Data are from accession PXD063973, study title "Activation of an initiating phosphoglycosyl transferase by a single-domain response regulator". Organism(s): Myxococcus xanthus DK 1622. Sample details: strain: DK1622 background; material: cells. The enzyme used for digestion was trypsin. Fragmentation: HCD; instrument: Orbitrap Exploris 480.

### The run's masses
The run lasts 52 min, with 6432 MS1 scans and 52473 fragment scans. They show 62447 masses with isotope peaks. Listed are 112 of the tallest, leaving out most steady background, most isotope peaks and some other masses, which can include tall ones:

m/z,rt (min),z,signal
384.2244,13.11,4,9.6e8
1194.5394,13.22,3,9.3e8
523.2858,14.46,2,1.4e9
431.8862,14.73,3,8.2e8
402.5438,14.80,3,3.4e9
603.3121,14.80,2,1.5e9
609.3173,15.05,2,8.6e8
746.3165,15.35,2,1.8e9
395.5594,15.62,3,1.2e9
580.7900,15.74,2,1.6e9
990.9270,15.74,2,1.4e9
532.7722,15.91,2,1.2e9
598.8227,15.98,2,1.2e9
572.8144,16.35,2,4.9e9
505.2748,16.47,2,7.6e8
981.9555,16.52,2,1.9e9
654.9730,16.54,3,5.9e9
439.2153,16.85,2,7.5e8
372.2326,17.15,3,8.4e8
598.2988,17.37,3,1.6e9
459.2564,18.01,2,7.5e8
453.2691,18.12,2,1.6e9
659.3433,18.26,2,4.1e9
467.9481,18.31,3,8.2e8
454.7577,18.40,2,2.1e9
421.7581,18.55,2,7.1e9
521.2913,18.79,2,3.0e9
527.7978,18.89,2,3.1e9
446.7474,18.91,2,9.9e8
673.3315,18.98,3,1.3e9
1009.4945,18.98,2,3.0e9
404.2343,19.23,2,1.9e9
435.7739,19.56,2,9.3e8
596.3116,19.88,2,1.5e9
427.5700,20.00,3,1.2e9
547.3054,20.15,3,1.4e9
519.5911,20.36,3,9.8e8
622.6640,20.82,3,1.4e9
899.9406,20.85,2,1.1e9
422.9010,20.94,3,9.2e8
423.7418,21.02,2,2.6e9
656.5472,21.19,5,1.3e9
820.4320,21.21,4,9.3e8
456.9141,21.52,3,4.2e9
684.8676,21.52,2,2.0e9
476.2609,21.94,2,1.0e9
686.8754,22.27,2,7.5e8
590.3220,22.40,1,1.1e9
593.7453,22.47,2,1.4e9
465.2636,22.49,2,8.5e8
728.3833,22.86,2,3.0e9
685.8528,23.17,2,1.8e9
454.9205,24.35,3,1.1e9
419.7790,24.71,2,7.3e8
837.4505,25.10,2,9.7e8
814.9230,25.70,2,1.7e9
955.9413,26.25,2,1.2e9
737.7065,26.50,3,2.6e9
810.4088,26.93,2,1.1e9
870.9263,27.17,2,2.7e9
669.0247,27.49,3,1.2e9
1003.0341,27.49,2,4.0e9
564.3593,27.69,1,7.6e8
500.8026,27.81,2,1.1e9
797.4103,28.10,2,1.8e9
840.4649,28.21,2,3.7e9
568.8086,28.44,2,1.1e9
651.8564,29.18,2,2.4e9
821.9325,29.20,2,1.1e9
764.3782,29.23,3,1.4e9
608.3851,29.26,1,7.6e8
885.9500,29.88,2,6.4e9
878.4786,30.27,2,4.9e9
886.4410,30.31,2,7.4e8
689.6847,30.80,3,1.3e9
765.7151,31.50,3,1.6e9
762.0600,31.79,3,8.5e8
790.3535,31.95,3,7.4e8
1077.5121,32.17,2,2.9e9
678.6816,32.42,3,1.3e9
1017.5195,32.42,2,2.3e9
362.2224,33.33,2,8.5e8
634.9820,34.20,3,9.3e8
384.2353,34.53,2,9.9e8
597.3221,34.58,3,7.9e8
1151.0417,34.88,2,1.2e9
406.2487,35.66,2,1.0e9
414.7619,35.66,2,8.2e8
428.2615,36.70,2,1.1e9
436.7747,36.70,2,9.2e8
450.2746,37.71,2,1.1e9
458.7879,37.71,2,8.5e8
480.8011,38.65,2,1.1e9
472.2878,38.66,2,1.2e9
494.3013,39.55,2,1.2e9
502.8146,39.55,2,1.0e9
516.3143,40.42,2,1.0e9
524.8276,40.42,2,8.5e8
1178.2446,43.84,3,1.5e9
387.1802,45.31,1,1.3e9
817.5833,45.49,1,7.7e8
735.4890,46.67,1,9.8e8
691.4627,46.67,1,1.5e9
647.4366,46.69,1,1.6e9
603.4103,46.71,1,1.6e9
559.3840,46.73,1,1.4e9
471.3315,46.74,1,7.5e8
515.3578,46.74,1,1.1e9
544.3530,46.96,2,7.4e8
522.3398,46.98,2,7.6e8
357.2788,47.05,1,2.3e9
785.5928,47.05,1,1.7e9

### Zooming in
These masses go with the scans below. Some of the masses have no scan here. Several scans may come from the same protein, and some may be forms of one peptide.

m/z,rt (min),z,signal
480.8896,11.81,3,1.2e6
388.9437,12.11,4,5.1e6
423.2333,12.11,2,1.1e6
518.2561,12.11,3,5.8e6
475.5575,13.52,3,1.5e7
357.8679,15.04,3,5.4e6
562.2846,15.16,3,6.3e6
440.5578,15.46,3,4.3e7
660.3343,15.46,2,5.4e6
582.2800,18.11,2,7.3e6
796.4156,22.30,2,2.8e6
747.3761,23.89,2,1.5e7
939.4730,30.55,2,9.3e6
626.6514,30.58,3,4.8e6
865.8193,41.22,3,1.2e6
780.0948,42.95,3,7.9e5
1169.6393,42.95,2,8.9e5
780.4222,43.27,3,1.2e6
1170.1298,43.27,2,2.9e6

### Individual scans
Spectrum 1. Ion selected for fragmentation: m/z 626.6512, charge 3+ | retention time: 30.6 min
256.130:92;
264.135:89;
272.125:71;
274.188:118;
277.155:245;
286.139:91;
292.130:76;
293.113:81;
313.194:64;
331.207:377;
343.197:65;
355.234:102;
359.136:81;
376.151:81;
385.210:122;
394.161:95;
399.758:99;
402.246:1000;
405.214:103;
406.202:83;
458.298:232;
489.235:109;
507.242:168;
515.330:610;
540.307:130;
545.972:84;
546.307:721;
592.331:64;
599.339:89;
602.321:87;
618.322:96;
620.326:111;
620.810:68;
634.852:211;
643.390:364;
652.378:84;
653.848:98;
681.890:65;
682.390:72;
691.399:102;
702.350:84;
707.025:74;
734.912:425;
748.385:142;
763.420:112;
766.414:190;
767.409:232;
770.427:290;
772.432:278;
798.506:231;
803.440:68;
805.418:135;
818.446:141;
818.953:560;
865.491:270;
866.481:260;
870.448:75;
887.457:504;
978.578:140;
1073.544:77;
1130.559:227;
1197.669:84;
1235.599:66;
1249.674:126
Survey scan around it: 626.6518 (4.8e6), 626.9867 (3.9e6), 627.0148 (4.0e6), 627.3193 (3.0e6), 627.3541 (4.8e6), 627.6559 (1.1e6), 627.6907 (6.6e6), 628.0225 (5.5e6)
First choice: IYETLQGWDEQIAGVR, 0.99
Peaks accounted for:
y2 +VR 274.188
y3 +G 331.207
y4 +A 402.246
y5 +I 515.330
y6 +Q 643.390
y7 +E 772.432
y8 +D 887.457
y9 +W 1073.544
y10 +G 1130.559
b2 +IY 277.155
b3 +E 406.202
b4 +T 507.242
b5 +L 620.326
b6 +Q 748.385
b7 +G 805.418
y8-NH3 870.448
y11-H2O++ 620.810
b4-H2O 489.235
b5-H2O 602.321
a5 592.331
int(YE) 293.113
int(TLQ) 343.197
int(GWD) 359.136
int(YET-H2O) 376.151
int(YET) 394.161

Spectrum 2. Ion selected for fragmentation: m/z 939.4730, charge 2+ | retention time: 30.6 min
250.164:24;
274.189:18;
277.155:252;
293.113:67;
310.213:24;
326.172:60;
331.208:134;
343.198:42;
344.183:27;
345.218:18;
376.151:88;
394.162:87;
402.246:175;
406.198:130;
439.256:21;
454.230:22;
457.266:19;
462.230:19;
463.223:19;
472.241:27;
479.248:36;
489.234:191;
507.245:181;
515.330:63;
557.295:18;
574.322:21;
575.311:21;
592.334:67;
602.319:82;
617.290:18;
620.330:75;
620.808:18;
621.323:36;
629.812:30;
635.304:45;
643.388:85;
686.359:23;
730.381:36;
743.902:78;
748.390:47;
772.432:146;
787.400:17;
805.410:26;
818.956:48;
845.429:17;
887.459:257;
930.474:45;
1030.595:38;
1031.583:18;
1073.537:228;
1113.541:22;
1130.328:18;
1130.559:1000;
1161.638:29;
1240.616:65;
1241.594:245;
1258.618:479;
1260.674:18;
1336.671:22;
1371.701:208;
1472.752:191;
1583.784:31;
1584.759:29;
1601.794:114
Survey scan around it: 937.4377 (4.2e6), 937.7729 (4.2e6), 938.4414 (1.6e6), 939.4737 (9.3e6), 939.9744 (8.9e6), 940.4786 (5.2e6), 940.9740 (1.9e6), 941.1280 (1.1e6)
The same neutral mass as scan 1, at another charge and at about the same time. Shared peaks include that scan's y3, y4, y5, y6, y7, y8, y9 and y10.
First choice: IYETLQGWDEQIAGVR, 0.99
Peaks accounted for:
y2 +VR 274.189
y3 +G 331.208
y4 +A 402.246
y5 +I 515.330
y6 +Q 643.388
y7 +E 772.432
y8 +D 887.459
y9 +W 1073.537
y10 +G 1130.559
y11 +Q 1258.618
y11++ 629.812
y12 +L 1371.701
y12++ 686.359
y13 +T 1472.752
y14 +E 1601.794
b2 +IY 277.155
b3 +E 406.198
b4 +T 507.245
b5 +L 620.330
b6 +Q 748.390
b7 +G 805.410
y10-NH3 1113.541
y11-H2O 1240.616
y11-NH3 1241.594
y11-H2O++ 620.808
y14-H2O 1583.784
y14-NH3 1584.759
b4-H2O 489.234
b5-H2O 602.319
b6-H2O 730.381
b7-H2O 787.400
a4 479.248
a5 592.334
p-H2O++ 930.474
int(YE) 293.113
int(ETL-H2O) 326.172
int(TLQ) 343.198
int(ETL) 344.183
int(YET-H2O) 376.151
int(YET) 394.162
int(ETLQ) 472.241

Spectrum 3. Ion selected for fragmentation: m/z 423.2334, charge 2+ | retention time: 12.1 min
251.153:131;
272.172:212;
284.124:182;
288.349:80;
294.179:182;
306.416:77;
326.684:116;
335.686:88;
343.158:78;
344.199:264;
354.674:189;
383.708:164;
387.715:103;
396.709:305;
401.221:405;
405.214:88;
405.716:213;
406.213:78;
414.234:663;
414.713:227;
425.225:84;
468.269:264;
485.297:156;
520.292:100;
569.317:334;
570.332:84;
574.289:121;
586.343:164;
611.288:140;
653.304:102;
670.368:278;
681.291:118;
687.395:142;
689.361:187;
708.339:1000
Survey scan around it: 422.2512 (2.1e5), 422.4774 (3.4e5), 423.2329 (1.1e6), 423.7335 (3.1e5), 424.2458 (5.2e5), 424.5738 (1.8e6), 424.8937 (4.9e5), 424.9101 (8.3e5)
First choice: GTTTGRPR, 0.98
Peaks accounted for:
y2 +PR 272.172
y4 +GR 485.297
y5 +T 586.343
y6 +T 687.395
y6++ 344.199
b6 574.289
y4-NH3 468.269
y5-NH3 569.317
y6-NH3 670.368
y6-NH3++ 335.686
b4-H2O 343.158
p-H2O++ 414.234

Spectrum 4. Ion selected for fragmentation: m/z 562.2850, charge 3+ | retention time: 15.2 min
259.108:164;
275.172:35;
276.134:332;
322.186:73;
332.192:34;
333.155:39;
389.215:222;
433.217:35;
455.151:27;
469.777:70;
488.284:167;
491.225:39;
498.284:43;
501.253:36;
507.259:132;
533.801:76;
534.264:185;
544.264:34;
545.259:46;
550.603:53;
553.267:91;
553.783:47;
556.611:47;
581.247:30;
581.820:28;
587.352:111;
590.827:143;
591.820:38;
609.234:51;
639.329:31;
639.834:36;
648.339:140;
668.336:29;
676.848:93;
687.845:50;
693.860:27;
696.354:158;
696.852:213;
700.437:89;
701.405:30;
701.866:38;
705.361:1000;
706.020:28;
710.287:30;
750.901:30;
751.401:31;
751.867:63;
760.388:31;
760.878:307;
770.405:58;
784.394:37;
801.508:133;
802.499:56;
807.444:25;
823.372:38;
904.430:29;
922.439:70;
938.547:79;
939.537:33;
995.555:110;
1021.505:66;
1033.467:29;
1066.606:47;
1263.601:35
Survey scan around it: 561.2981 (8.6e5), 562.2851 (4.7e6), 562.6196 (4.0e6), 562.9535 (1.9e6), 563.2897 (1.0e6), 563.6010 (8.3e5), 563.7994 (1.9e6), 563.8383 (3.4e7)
First choice: FQGGN(+0.98)NAGHTLVVGGQK, 0.90 or FQGGNN(+0.98)AGHTLVVGGQK, 0.10
Fragments explained for the leading candidate:
y2 +QK 275.172
y3 +G 332.192
y4 +G 389.215
y5 +V 488.284
y6 +V 587.352
y7 +L 700.437
y9 +HT 938.547
y9++ 469.777
y10 +G 995.555
y10++ 498.284
y11 +A 1066.606
y11++ 533.801
y12++ +N 590.827
y13++ +N(+0.98) 648.339
y14++ +G 676.848
y15++ +G 705.361
b2 +FQ 276.134
b3 +G 333.155
y12-H2O++ 581.820
y13-H2O++ 639.329
y13-NH3++ 639.834
y15-H2O++ 696.354
y15-NH3++ 696.852
y16-H2O++ 760.388
b2-NH3 259.108
b14-H2O++ 668.336
b16-H2O++ 760.878
p-NH3+++ 556.611

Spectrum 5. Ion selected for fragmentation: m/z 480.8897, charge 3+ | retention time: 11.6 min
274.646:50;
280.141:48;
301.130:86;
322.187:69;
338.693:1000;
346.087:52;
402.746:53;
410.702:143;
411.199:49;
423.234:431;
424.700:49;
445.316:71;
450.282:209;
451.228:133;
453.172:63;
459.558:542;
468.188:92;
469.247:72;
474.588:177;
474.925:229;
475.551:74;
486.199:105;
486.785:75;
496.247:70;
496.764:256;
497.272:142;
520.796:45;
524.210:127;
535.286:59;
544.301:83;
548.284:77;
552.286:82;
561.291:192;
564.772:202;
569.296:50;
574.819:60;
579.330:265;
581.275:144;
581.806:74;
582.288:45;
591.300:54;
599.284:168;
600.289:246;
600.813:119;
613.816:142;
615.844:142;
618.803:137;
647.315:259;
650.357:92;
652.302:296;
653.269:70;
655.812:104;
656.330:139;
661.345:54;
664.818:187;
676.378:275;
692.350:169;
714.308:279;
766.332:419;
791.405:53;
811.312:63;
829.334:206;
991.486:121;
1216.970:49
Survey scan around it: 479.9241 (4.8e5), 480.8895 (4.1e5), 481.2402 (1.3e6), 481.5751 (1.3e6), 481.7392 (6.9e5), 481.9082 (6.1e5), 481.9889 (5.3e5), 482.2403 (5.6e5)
First choice: M(+15.99)GDEFGTTTGRPR, 0.90
Peaks accounted for:
y8++ 423.234
y9++ +F 496.764
y10++ +E 561.291
y11++ +D 618.803
y12++ +G 647.315
y10-H2O++ 552.286
p-CH4SO+++ 459.558
Looks chimeric with: LEAHAEDPEFRK/3 at m/z 481.24, with y3 450.282, b4 451.228, y4 579.330, y5 676.378, y6 791.405, y8 991.486

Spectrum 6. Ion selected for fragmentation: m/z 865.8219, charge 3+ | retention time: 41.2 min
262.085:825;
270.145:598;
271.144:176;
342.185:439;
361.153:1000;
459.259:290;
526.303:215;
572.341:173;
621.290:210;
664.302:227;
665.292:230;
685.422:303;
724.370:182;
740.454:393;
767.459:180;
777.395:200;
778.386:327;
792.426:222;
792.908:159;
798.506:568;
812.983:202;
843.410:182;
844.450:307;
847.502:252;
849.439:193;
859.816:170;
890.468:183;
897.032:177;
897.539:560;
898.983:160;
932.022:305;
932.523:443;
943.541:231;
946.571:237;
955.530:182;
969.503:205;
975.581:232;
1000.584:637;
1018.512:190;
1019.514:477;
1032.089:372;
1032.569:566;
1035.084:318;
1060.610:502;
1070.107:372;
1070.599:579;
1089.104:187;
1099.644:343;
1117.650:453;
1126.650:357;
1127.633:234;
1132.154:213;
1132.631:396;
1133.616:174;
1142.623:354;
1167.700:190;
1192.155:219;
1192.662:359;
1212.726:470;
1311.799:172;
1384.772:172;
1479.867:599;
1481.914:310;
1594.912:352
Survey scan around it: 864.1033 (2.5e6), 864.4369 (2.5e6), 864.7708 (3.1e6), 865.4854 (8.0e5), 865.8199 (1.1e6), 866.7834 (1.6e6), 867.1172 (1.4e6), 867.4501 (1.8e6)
First choice: TC(+57.02)VIGNGVVVDPAVLVGEIDALKVR with an M+2 precursor, 0.98
Peaks accounted for:
y8 943.541
y9 +G 1000.584
y10 +V 1099.644
y11 +L 1212.726
y12 +V 1311.799
y14 +PA 1479.867
y14++ 740.454
y15 +D 1594.912
y16++ +V 847.502
y17++ +V 897.032
y18++ +V 946.571
y20++ +NG 1032.089
y21++ +G 1060.610
b2 +TC(+57.02) 262.085
b3 +V 361.153
y17++ 13C 897.539

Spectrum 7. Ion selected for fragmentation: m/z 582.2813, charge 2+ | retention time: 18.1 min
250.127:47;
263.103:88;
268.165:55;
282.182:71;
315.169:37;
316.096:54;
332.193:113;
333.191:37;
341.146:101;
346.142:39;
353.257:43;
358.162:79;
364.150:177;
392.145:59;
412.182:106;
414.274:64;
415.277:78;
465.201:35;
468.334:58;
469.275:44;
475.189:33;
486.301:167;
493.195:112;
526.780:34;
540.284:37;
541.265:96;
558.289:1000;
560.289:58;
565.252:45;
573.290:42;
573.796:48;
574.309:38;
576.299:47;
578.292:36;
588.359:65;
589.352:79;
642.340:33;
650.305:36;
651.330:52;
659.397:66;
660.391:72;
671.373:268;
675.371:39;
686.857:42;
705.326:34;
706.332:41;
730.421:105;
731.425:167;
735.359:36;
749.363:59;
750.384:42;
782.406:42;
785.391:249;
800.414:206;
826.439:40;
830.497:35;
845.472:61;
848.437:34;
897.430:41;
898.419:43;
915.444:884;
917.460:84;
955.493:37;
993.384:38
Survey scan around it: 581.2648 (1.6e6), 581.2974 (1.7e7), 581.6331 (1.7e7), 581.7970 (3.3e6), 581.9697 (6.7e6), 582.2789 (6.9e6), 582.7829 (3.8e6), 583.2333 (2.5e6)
First choice: TFDELPENAK, 0.99
Peaks accounted for:
y3 +NAK 332.193
y5 +PE 558.289
y6 +L 671.373
y7 +E 800.414
y8 +D 915.444
b3 +TFD 364.150
b4 +E 493.195
y3-NH3 315.169
y5-H2O 540.284
y5-NH3 541.265
y7-H2O 782.406
y8-H2O 897.430
y8-NH3 898.419
b3-H2O 346.142
a4 465.201
int(FD) 263.103
int(PEN) 341.146
int(DEL) 358.162
int(FDE) 392.145
int(PENA) 412.182

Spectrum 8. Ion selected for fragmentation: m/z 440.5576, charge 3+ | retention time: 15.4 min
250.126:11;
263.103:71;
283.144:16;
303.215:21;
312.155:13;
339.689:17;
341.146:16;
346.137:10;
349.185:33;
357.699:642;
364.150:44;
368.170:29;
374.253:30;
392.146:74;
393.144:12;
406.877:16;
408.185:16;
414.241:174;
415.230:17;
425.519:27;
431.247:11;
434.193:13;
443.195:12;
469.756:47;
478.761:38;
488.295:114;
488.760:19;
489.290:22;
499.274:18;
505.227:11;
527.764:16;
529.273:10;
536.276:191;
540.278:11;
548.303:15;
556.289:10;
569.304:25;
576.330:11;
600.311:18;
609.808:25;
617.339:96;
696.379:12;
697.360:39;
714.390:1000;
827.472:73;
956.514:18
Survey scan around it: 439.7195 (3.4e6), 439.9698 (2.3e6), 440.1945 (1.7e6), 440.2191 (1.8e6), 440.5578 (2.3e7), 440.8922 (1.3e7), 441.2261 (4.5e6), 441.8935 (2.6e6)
Relative to scan 7, this peptide measures about 156.10 Da heavier. Shared peaks include that scan's b3. Shifted by that mass: scan 7's y3 to 488.295 (y4 here), y5 to 714.390 (y6 here), y6 to 827.472 (y7 here), y7 to 956.514 (y8 here).
First choice: TFDELPENAKR, 0.99
Peaks accounted for:
y2 +KR 303.215
y3 +A 374.253
y4 +N 488.295
y5 +E 617.339
y6 +P 714.390
y6++ 357.699
y7 +L 827.472
y7++ 414.241
y8 +E 956.514
y8++ 478.761
y9++ +D 536.276
y10++ +F 609.808
y10+++ 406.877
b3 +TFD 364.150
y5-NH3 600.311
y6-H2O 696.379
y6-NH3 697.360
y6-NH3++ 349.185
y8-H2O++ 469.756
y9-NH3++ 527.764
b3-H2O 346.137
int(FD) 263.103
int(PEN) 341.146
int(FDE) 392.146
int(FDEL) 505.227
int(PENAK) 540.278

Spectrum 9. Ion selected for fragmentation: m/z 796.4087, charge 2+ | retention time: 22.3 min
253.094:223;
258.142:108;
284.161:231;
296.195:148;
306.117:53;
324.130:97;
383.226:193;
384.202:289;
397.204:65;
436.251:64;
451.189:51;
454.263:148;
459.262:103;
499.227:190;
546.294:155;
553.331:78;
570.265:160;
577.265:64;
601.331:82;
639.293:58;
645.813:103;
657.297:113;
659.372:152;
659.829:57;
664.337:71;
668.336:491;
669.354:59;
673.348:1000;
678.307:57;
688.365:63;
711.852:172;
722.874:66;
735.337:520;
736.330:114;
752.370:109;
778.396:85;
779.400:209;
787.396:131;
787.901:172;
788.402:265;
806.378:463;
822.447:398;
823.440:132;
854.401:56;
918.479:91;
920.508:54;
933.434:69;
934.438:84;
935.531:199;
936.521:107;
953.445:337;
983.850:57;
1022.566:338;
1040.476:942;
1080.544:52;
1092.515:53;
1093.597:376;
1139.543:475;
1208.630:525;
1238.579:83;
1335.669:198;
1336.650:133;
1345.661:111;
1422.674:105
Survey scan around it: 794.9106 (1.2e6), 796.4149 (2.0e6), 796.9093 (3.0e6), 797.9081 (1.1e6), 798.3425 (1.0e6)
First choice: FVHDASLYLSGQVR, 0.90
Peaks accounted for:
y4 459.262
y5 +S 546.294
y6 +L 659.372
y7 +Y 822.447
y8 +L 935.531
y9 +S 1022.566
y10 +A 1093.597
y11 +D 1208.630
y12 +H 1345.661
y12++ 673.348
y13++ +V 722.874
b3 +FVH 384.202
b4 +D 499.227
b5 +A 570.265
b6 +S 657.297
b8 +LY 933.434
b12++ 659.829
y12-H2O++ 664.337
b6-H2O 639.293
b7-H2O 752.370
p-H2O++ 787.396
p-NH3++ 787.901
int(HD) 253.094
int(LSG) 258.142
int(HDA) 324.130
p-NH3++ 13C 788.402

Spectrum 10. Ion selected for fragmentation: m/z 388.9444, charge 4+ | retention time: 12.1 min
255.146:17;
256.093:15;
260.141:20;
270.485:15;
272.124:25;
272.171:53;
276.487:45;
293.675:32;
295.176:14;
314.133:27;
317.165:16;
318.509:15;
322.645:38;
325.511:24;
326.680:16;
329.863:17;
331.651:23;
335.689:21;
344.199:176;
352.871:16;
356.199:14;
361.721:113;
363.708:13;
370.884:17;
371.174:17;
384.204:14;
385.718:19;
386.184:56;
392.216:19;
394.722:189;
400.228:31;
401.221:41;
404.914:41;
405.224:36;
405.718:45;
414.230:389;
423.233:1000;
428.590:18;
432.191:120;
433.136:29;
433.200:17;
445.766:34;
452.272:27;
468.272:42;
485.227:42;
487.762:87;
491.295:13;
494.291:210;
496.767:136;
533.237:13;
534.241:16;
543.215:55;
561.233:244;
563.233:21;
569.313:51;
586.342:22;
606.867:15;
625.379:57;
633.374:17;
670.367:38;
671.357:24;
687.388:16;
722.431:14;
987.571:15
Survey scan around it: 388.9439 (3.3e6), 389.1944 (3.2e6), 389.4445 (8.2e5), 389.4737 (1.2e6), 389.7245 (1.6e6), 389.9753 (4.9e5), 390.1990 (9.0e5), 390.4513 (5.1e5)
Relative to scan 3, the neutral mass is about 707.30 Da heavier. The two peak together, so the shorter may have broken off the longer in the ion source. Shared peaks include that scan's y2, y5, y6 and y6++.
First choice: KMGDEFGTTTGRPR, 0.99
Peaks accounted for:
y2 +PR 272.171
y5 +TGR 586.342
y5++ 293.675
y6 +T 687.388
y6++ 344.199
y7++ +T 394.722
y8++ +G 423.233
y9++ +F 496.767
b2 +KM 260.141
b3 +G 317.165
b4 +D 432.191
b5 +E 561.233
y2-NH3 255.146
y4-NH3 468.272
y5-NH3 569.313
y6-NH3 670.367
y6-NH3++ 335.689
y7-H2O++ 385.718
y8-H2O++ 414.230
y9-H2O++ 487.762
a5 533.237
int(MGDE) 433.136
Looks chimeric with: AEAAPKPPAPPKPQR/4 at m/z 389.47, with b3 272.124, y3 400.228, y5 625.379, y6 722.431, y9 987.571

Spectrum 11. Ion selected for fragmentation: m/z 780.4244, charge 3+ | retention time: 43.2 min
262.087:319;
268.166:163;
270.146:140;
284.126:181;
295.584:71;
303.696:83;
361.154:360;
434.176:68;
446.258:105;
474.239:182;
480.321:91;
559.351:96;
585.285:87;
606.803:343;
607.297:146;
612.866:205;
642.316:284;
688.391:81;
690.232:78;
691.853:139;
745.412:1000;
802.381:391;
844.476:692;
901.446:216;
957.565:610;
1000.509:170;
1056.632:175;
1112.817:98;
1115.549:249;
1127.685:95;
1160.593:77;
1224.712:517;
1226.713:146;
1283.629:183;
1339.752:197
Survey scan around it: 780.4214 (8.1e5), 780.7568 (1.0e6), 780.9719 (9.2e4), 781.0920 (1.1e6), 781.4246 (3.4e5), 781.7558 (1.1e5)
First choice: TC(+57.02)VIGN(+0.98)GVVVDPAVLVGEIDALK, 0.95
Peaks accounted for:
y4 446.258
y5 +I 559.351
y6 +E 688.391
y7 +G 745.412
y8 +V 844.476
y9 +L 957.565
y10 +V 1056.632
y11 +A 1127.685
y12 +P 1224.712
y12++ 612.866
y13 +D 1339.752
b2 +TC(+57.02) 262.087
b3 +V 361.154
b4 +I 474.239
b8 802.381
b9 +V 901.446
b10 +V 1000.509
b11 +D 1115.549
b13 +PA 1283.629
int(PAV) 268.166
int(DPA) 284.126
int(PAVLV) 480.321

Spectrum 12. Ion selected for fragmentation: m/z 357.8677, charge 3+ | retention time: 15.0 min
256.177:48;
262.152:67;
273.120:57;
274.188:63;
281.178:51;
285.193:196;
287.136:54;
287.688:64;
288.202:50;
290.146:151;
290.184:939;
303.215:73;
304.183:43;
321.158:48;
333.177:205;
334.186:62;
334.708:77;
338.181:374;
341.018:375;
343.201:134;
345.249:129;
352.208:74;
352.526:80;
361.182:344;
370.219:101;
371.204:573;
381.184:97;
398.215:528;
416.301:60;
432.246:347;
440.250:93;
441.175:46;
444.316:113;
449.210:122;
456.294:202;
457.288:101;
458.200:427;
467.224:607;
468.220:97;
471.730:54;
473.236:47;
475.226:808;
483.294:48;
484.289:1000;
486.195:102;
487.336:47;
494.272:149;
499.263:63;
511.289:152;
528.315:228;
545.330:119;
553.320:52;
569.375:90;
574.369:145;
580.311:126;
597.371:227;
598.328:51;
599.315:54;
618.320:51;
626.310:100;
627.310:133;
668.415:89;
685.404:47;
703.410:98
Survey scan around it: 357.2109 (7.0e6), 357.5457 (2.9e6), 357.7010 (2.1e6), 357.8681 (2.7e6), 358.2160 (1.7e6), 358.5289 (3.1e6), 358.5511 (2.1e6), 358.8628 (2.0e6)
First choice: VRDLLNADR, 0.99
Peaks accounted for:
y2 +DR 290.146
y3 +A 361.182
y4 +N 475.226
b2 +VR 256.177
b3 +D 371.204
b4 +L 484.289
b5 +L 597.371
y2-NH3 273.120
y4-NH3 458.200
b5-H2O++ 290.184
a4 456.294
a5 569.375
Looks chimeric with: RPSGPMVVVK/3 at m/z 357.21, with y3 345.249, b4 398.215, y4 444.316, b6 626.310

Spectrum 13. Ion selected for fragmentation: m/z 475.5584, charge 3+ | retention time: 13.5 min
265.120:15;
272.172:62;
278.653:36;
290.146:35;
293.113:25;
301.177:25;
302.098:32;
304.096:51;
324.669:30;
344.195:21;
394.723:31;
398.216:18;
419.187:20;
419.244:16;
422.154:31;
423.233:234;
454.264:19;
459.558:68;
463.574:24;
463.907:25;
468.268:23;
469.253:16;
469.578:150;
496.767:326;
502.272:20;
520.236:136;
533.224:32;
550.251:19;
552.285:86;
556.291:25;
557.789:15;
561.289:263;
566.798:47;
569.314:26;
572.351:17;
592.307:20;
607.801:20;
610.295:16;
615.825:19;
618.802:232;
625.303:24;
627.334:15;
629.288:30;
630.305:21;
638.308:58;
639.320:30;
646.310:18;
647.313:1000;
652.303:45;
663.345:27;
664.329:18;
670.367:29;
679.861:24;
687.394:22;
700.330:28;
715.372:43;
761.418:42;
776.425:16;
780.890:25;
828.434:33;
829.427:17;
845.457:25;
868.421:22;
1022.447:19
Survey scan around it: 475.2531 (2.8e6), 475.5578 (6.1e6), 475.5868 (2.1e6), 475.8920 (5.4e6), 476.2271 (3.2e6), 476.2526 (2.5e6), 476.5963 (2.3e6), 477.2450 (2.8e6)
Against scan 5, the neutral mass is about 15.99 Da lighter. The peaks in common include scan 5's y8++, y9++, y10++, y11++ and y12++.
First choice: MGDEFGTTTGRPR, 0.99
Peaks accounted for:
y2 +PR 272.172
y6 687.394
y6++ 344.195
y7++ +T 394.723
y8 +G 845.457
y8++ 423.233
y9++ +F 496.767
y10++ +E 561.289
y11++ +D 618.802
y12++ +G 647.313
b3 +MGD 304.096
y4-NH3 468.268
y5-NH3 569.314
y6-NH3 670.367
y8-NH3 828.434
y10-H2O++ 552.285
y11-NH3++ 610.295
y12-H2O++ 638.308
int(GDE) 302.098
Looks chimeric with: KYEEILKTEDR/3 at m/z 475.26, with y2 290.146, y3 419.187, y4 520.236, b4 550.251, y6 761.418

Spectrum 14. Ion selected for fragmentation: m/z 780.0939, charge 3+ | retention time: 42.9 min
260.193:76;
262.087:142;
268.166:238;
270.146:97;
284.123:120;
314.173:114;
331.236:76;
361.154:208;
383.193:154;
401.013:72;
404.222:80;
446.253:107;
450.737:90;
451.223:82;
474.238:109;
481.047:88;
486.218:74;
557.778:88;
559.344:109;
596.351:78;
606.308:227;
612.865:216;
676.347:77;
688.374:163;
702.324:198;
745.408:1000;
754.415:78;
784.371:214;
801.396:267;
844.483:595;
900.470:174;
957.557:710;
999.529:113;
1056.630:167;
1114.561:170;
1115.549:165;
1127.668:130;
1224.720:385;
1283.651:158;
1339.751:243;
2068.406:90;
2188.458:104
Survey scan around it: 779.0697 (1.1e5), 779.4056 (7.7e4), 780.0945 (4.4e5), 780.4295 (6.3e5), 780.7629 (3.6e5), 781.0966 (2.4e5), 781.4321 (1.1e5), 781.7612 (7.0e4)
Against scan 11, the neutral mass is about 0.99 Da lighter. The peaks in common include that scan's y7, y8, y9, y10, y11, y12, y12++ and y13. Shifted by that mass: scan 11's b8 to 801.396, b9 to 900.470, b10 to 999.529, b11 to 1114.561.
First choice: TC(+57.02)VIGNGVVVDPAVLVGEIDALK, 0.99
Peaks accounted for:
y2 +LK 260.193
y3 +A 331.236
y4 +D 446.253
y5 +I 559.344
y7 +GE 745.408
y8 +V 844.483
y9 +L 957.557
y10 +V 1056.630
y11 +A 1127.668
y12 +P 1224.720
y12++ 612.865
y13 +D 1339.751
b2 +TC(+57.02) 262.087
b3 +V 361.154
b4 +I 474.238
b7 +GNG 702.324
b8 +V 801.396
b9 +V 900.470
b10 +V 999.529
b11 +D 1114.561
b8-NH3 784.371
int(PAV) 268.166
int(DPA) 284.123
int(VVD) 314.173
int(VDPA) 383.193

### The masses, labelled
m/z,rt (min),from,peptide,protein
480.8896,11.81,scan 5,M(+15.99)GDEFGTTTGRPR,purA
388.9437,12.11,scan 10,KMGDEFGTTTGRPR,purA
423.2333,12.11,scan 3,GTTTGRPR,purA
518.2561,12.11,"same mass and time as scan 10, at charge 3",KMGDEFGTTTGRPR,purA
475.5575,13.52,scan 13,MGDEFGTTTGRPR,purA
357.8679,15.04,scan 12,VRDLLNADR,purA
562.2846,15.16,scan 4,FQGGN(+0.98)NAGHTLVVGGQK (site uncertain),purA
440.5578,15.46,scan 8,TFDELPENAKR,purA
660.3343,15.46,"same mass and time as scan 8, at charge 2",TFDELPENAKR,purA
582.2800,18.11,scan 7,TFDELPENAK,purA
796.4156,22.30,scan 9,FVHDASLYLSGQVR,purA
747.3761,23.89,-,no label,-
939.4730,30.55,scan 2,IYETLQGWDEQIAGVR,purA
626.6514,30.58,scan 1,IYETLQGWDEQIAGVR,purA
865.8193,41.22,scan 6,TC(+57.02)VIGNGVVVDPAVLVGEIDALKVR with an M+2 precursor,purA
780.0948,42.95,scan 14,TC(+57.02)VIGNGVVVDPAVLVGEIDALK,purA
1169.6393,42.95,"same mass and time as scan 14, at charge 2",TC(+57.02)VIGNGVVVDPAVLVGEIDALK,purA
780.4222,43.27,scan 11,TC(+57.02)VIGN(+0.98)GVVVDPAVLVGEIDALK,purA
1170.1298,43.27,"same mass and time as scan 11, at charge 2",TC(+57.02)VIGN(+0.98)GVVVDPAVLVGEIDALK,purA

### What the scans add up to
- Scans 1, 2, 3, 4, 5, 6, 7, 8, 9, 10, 11, 12, 13 and 14: 11 peptides of Adenylosuccinate synthetase (purA, Q1D936). These scans cover residues 33-49, 65-89, 149-157, 206-219, 298-311 and 376-402 of its 436 residues.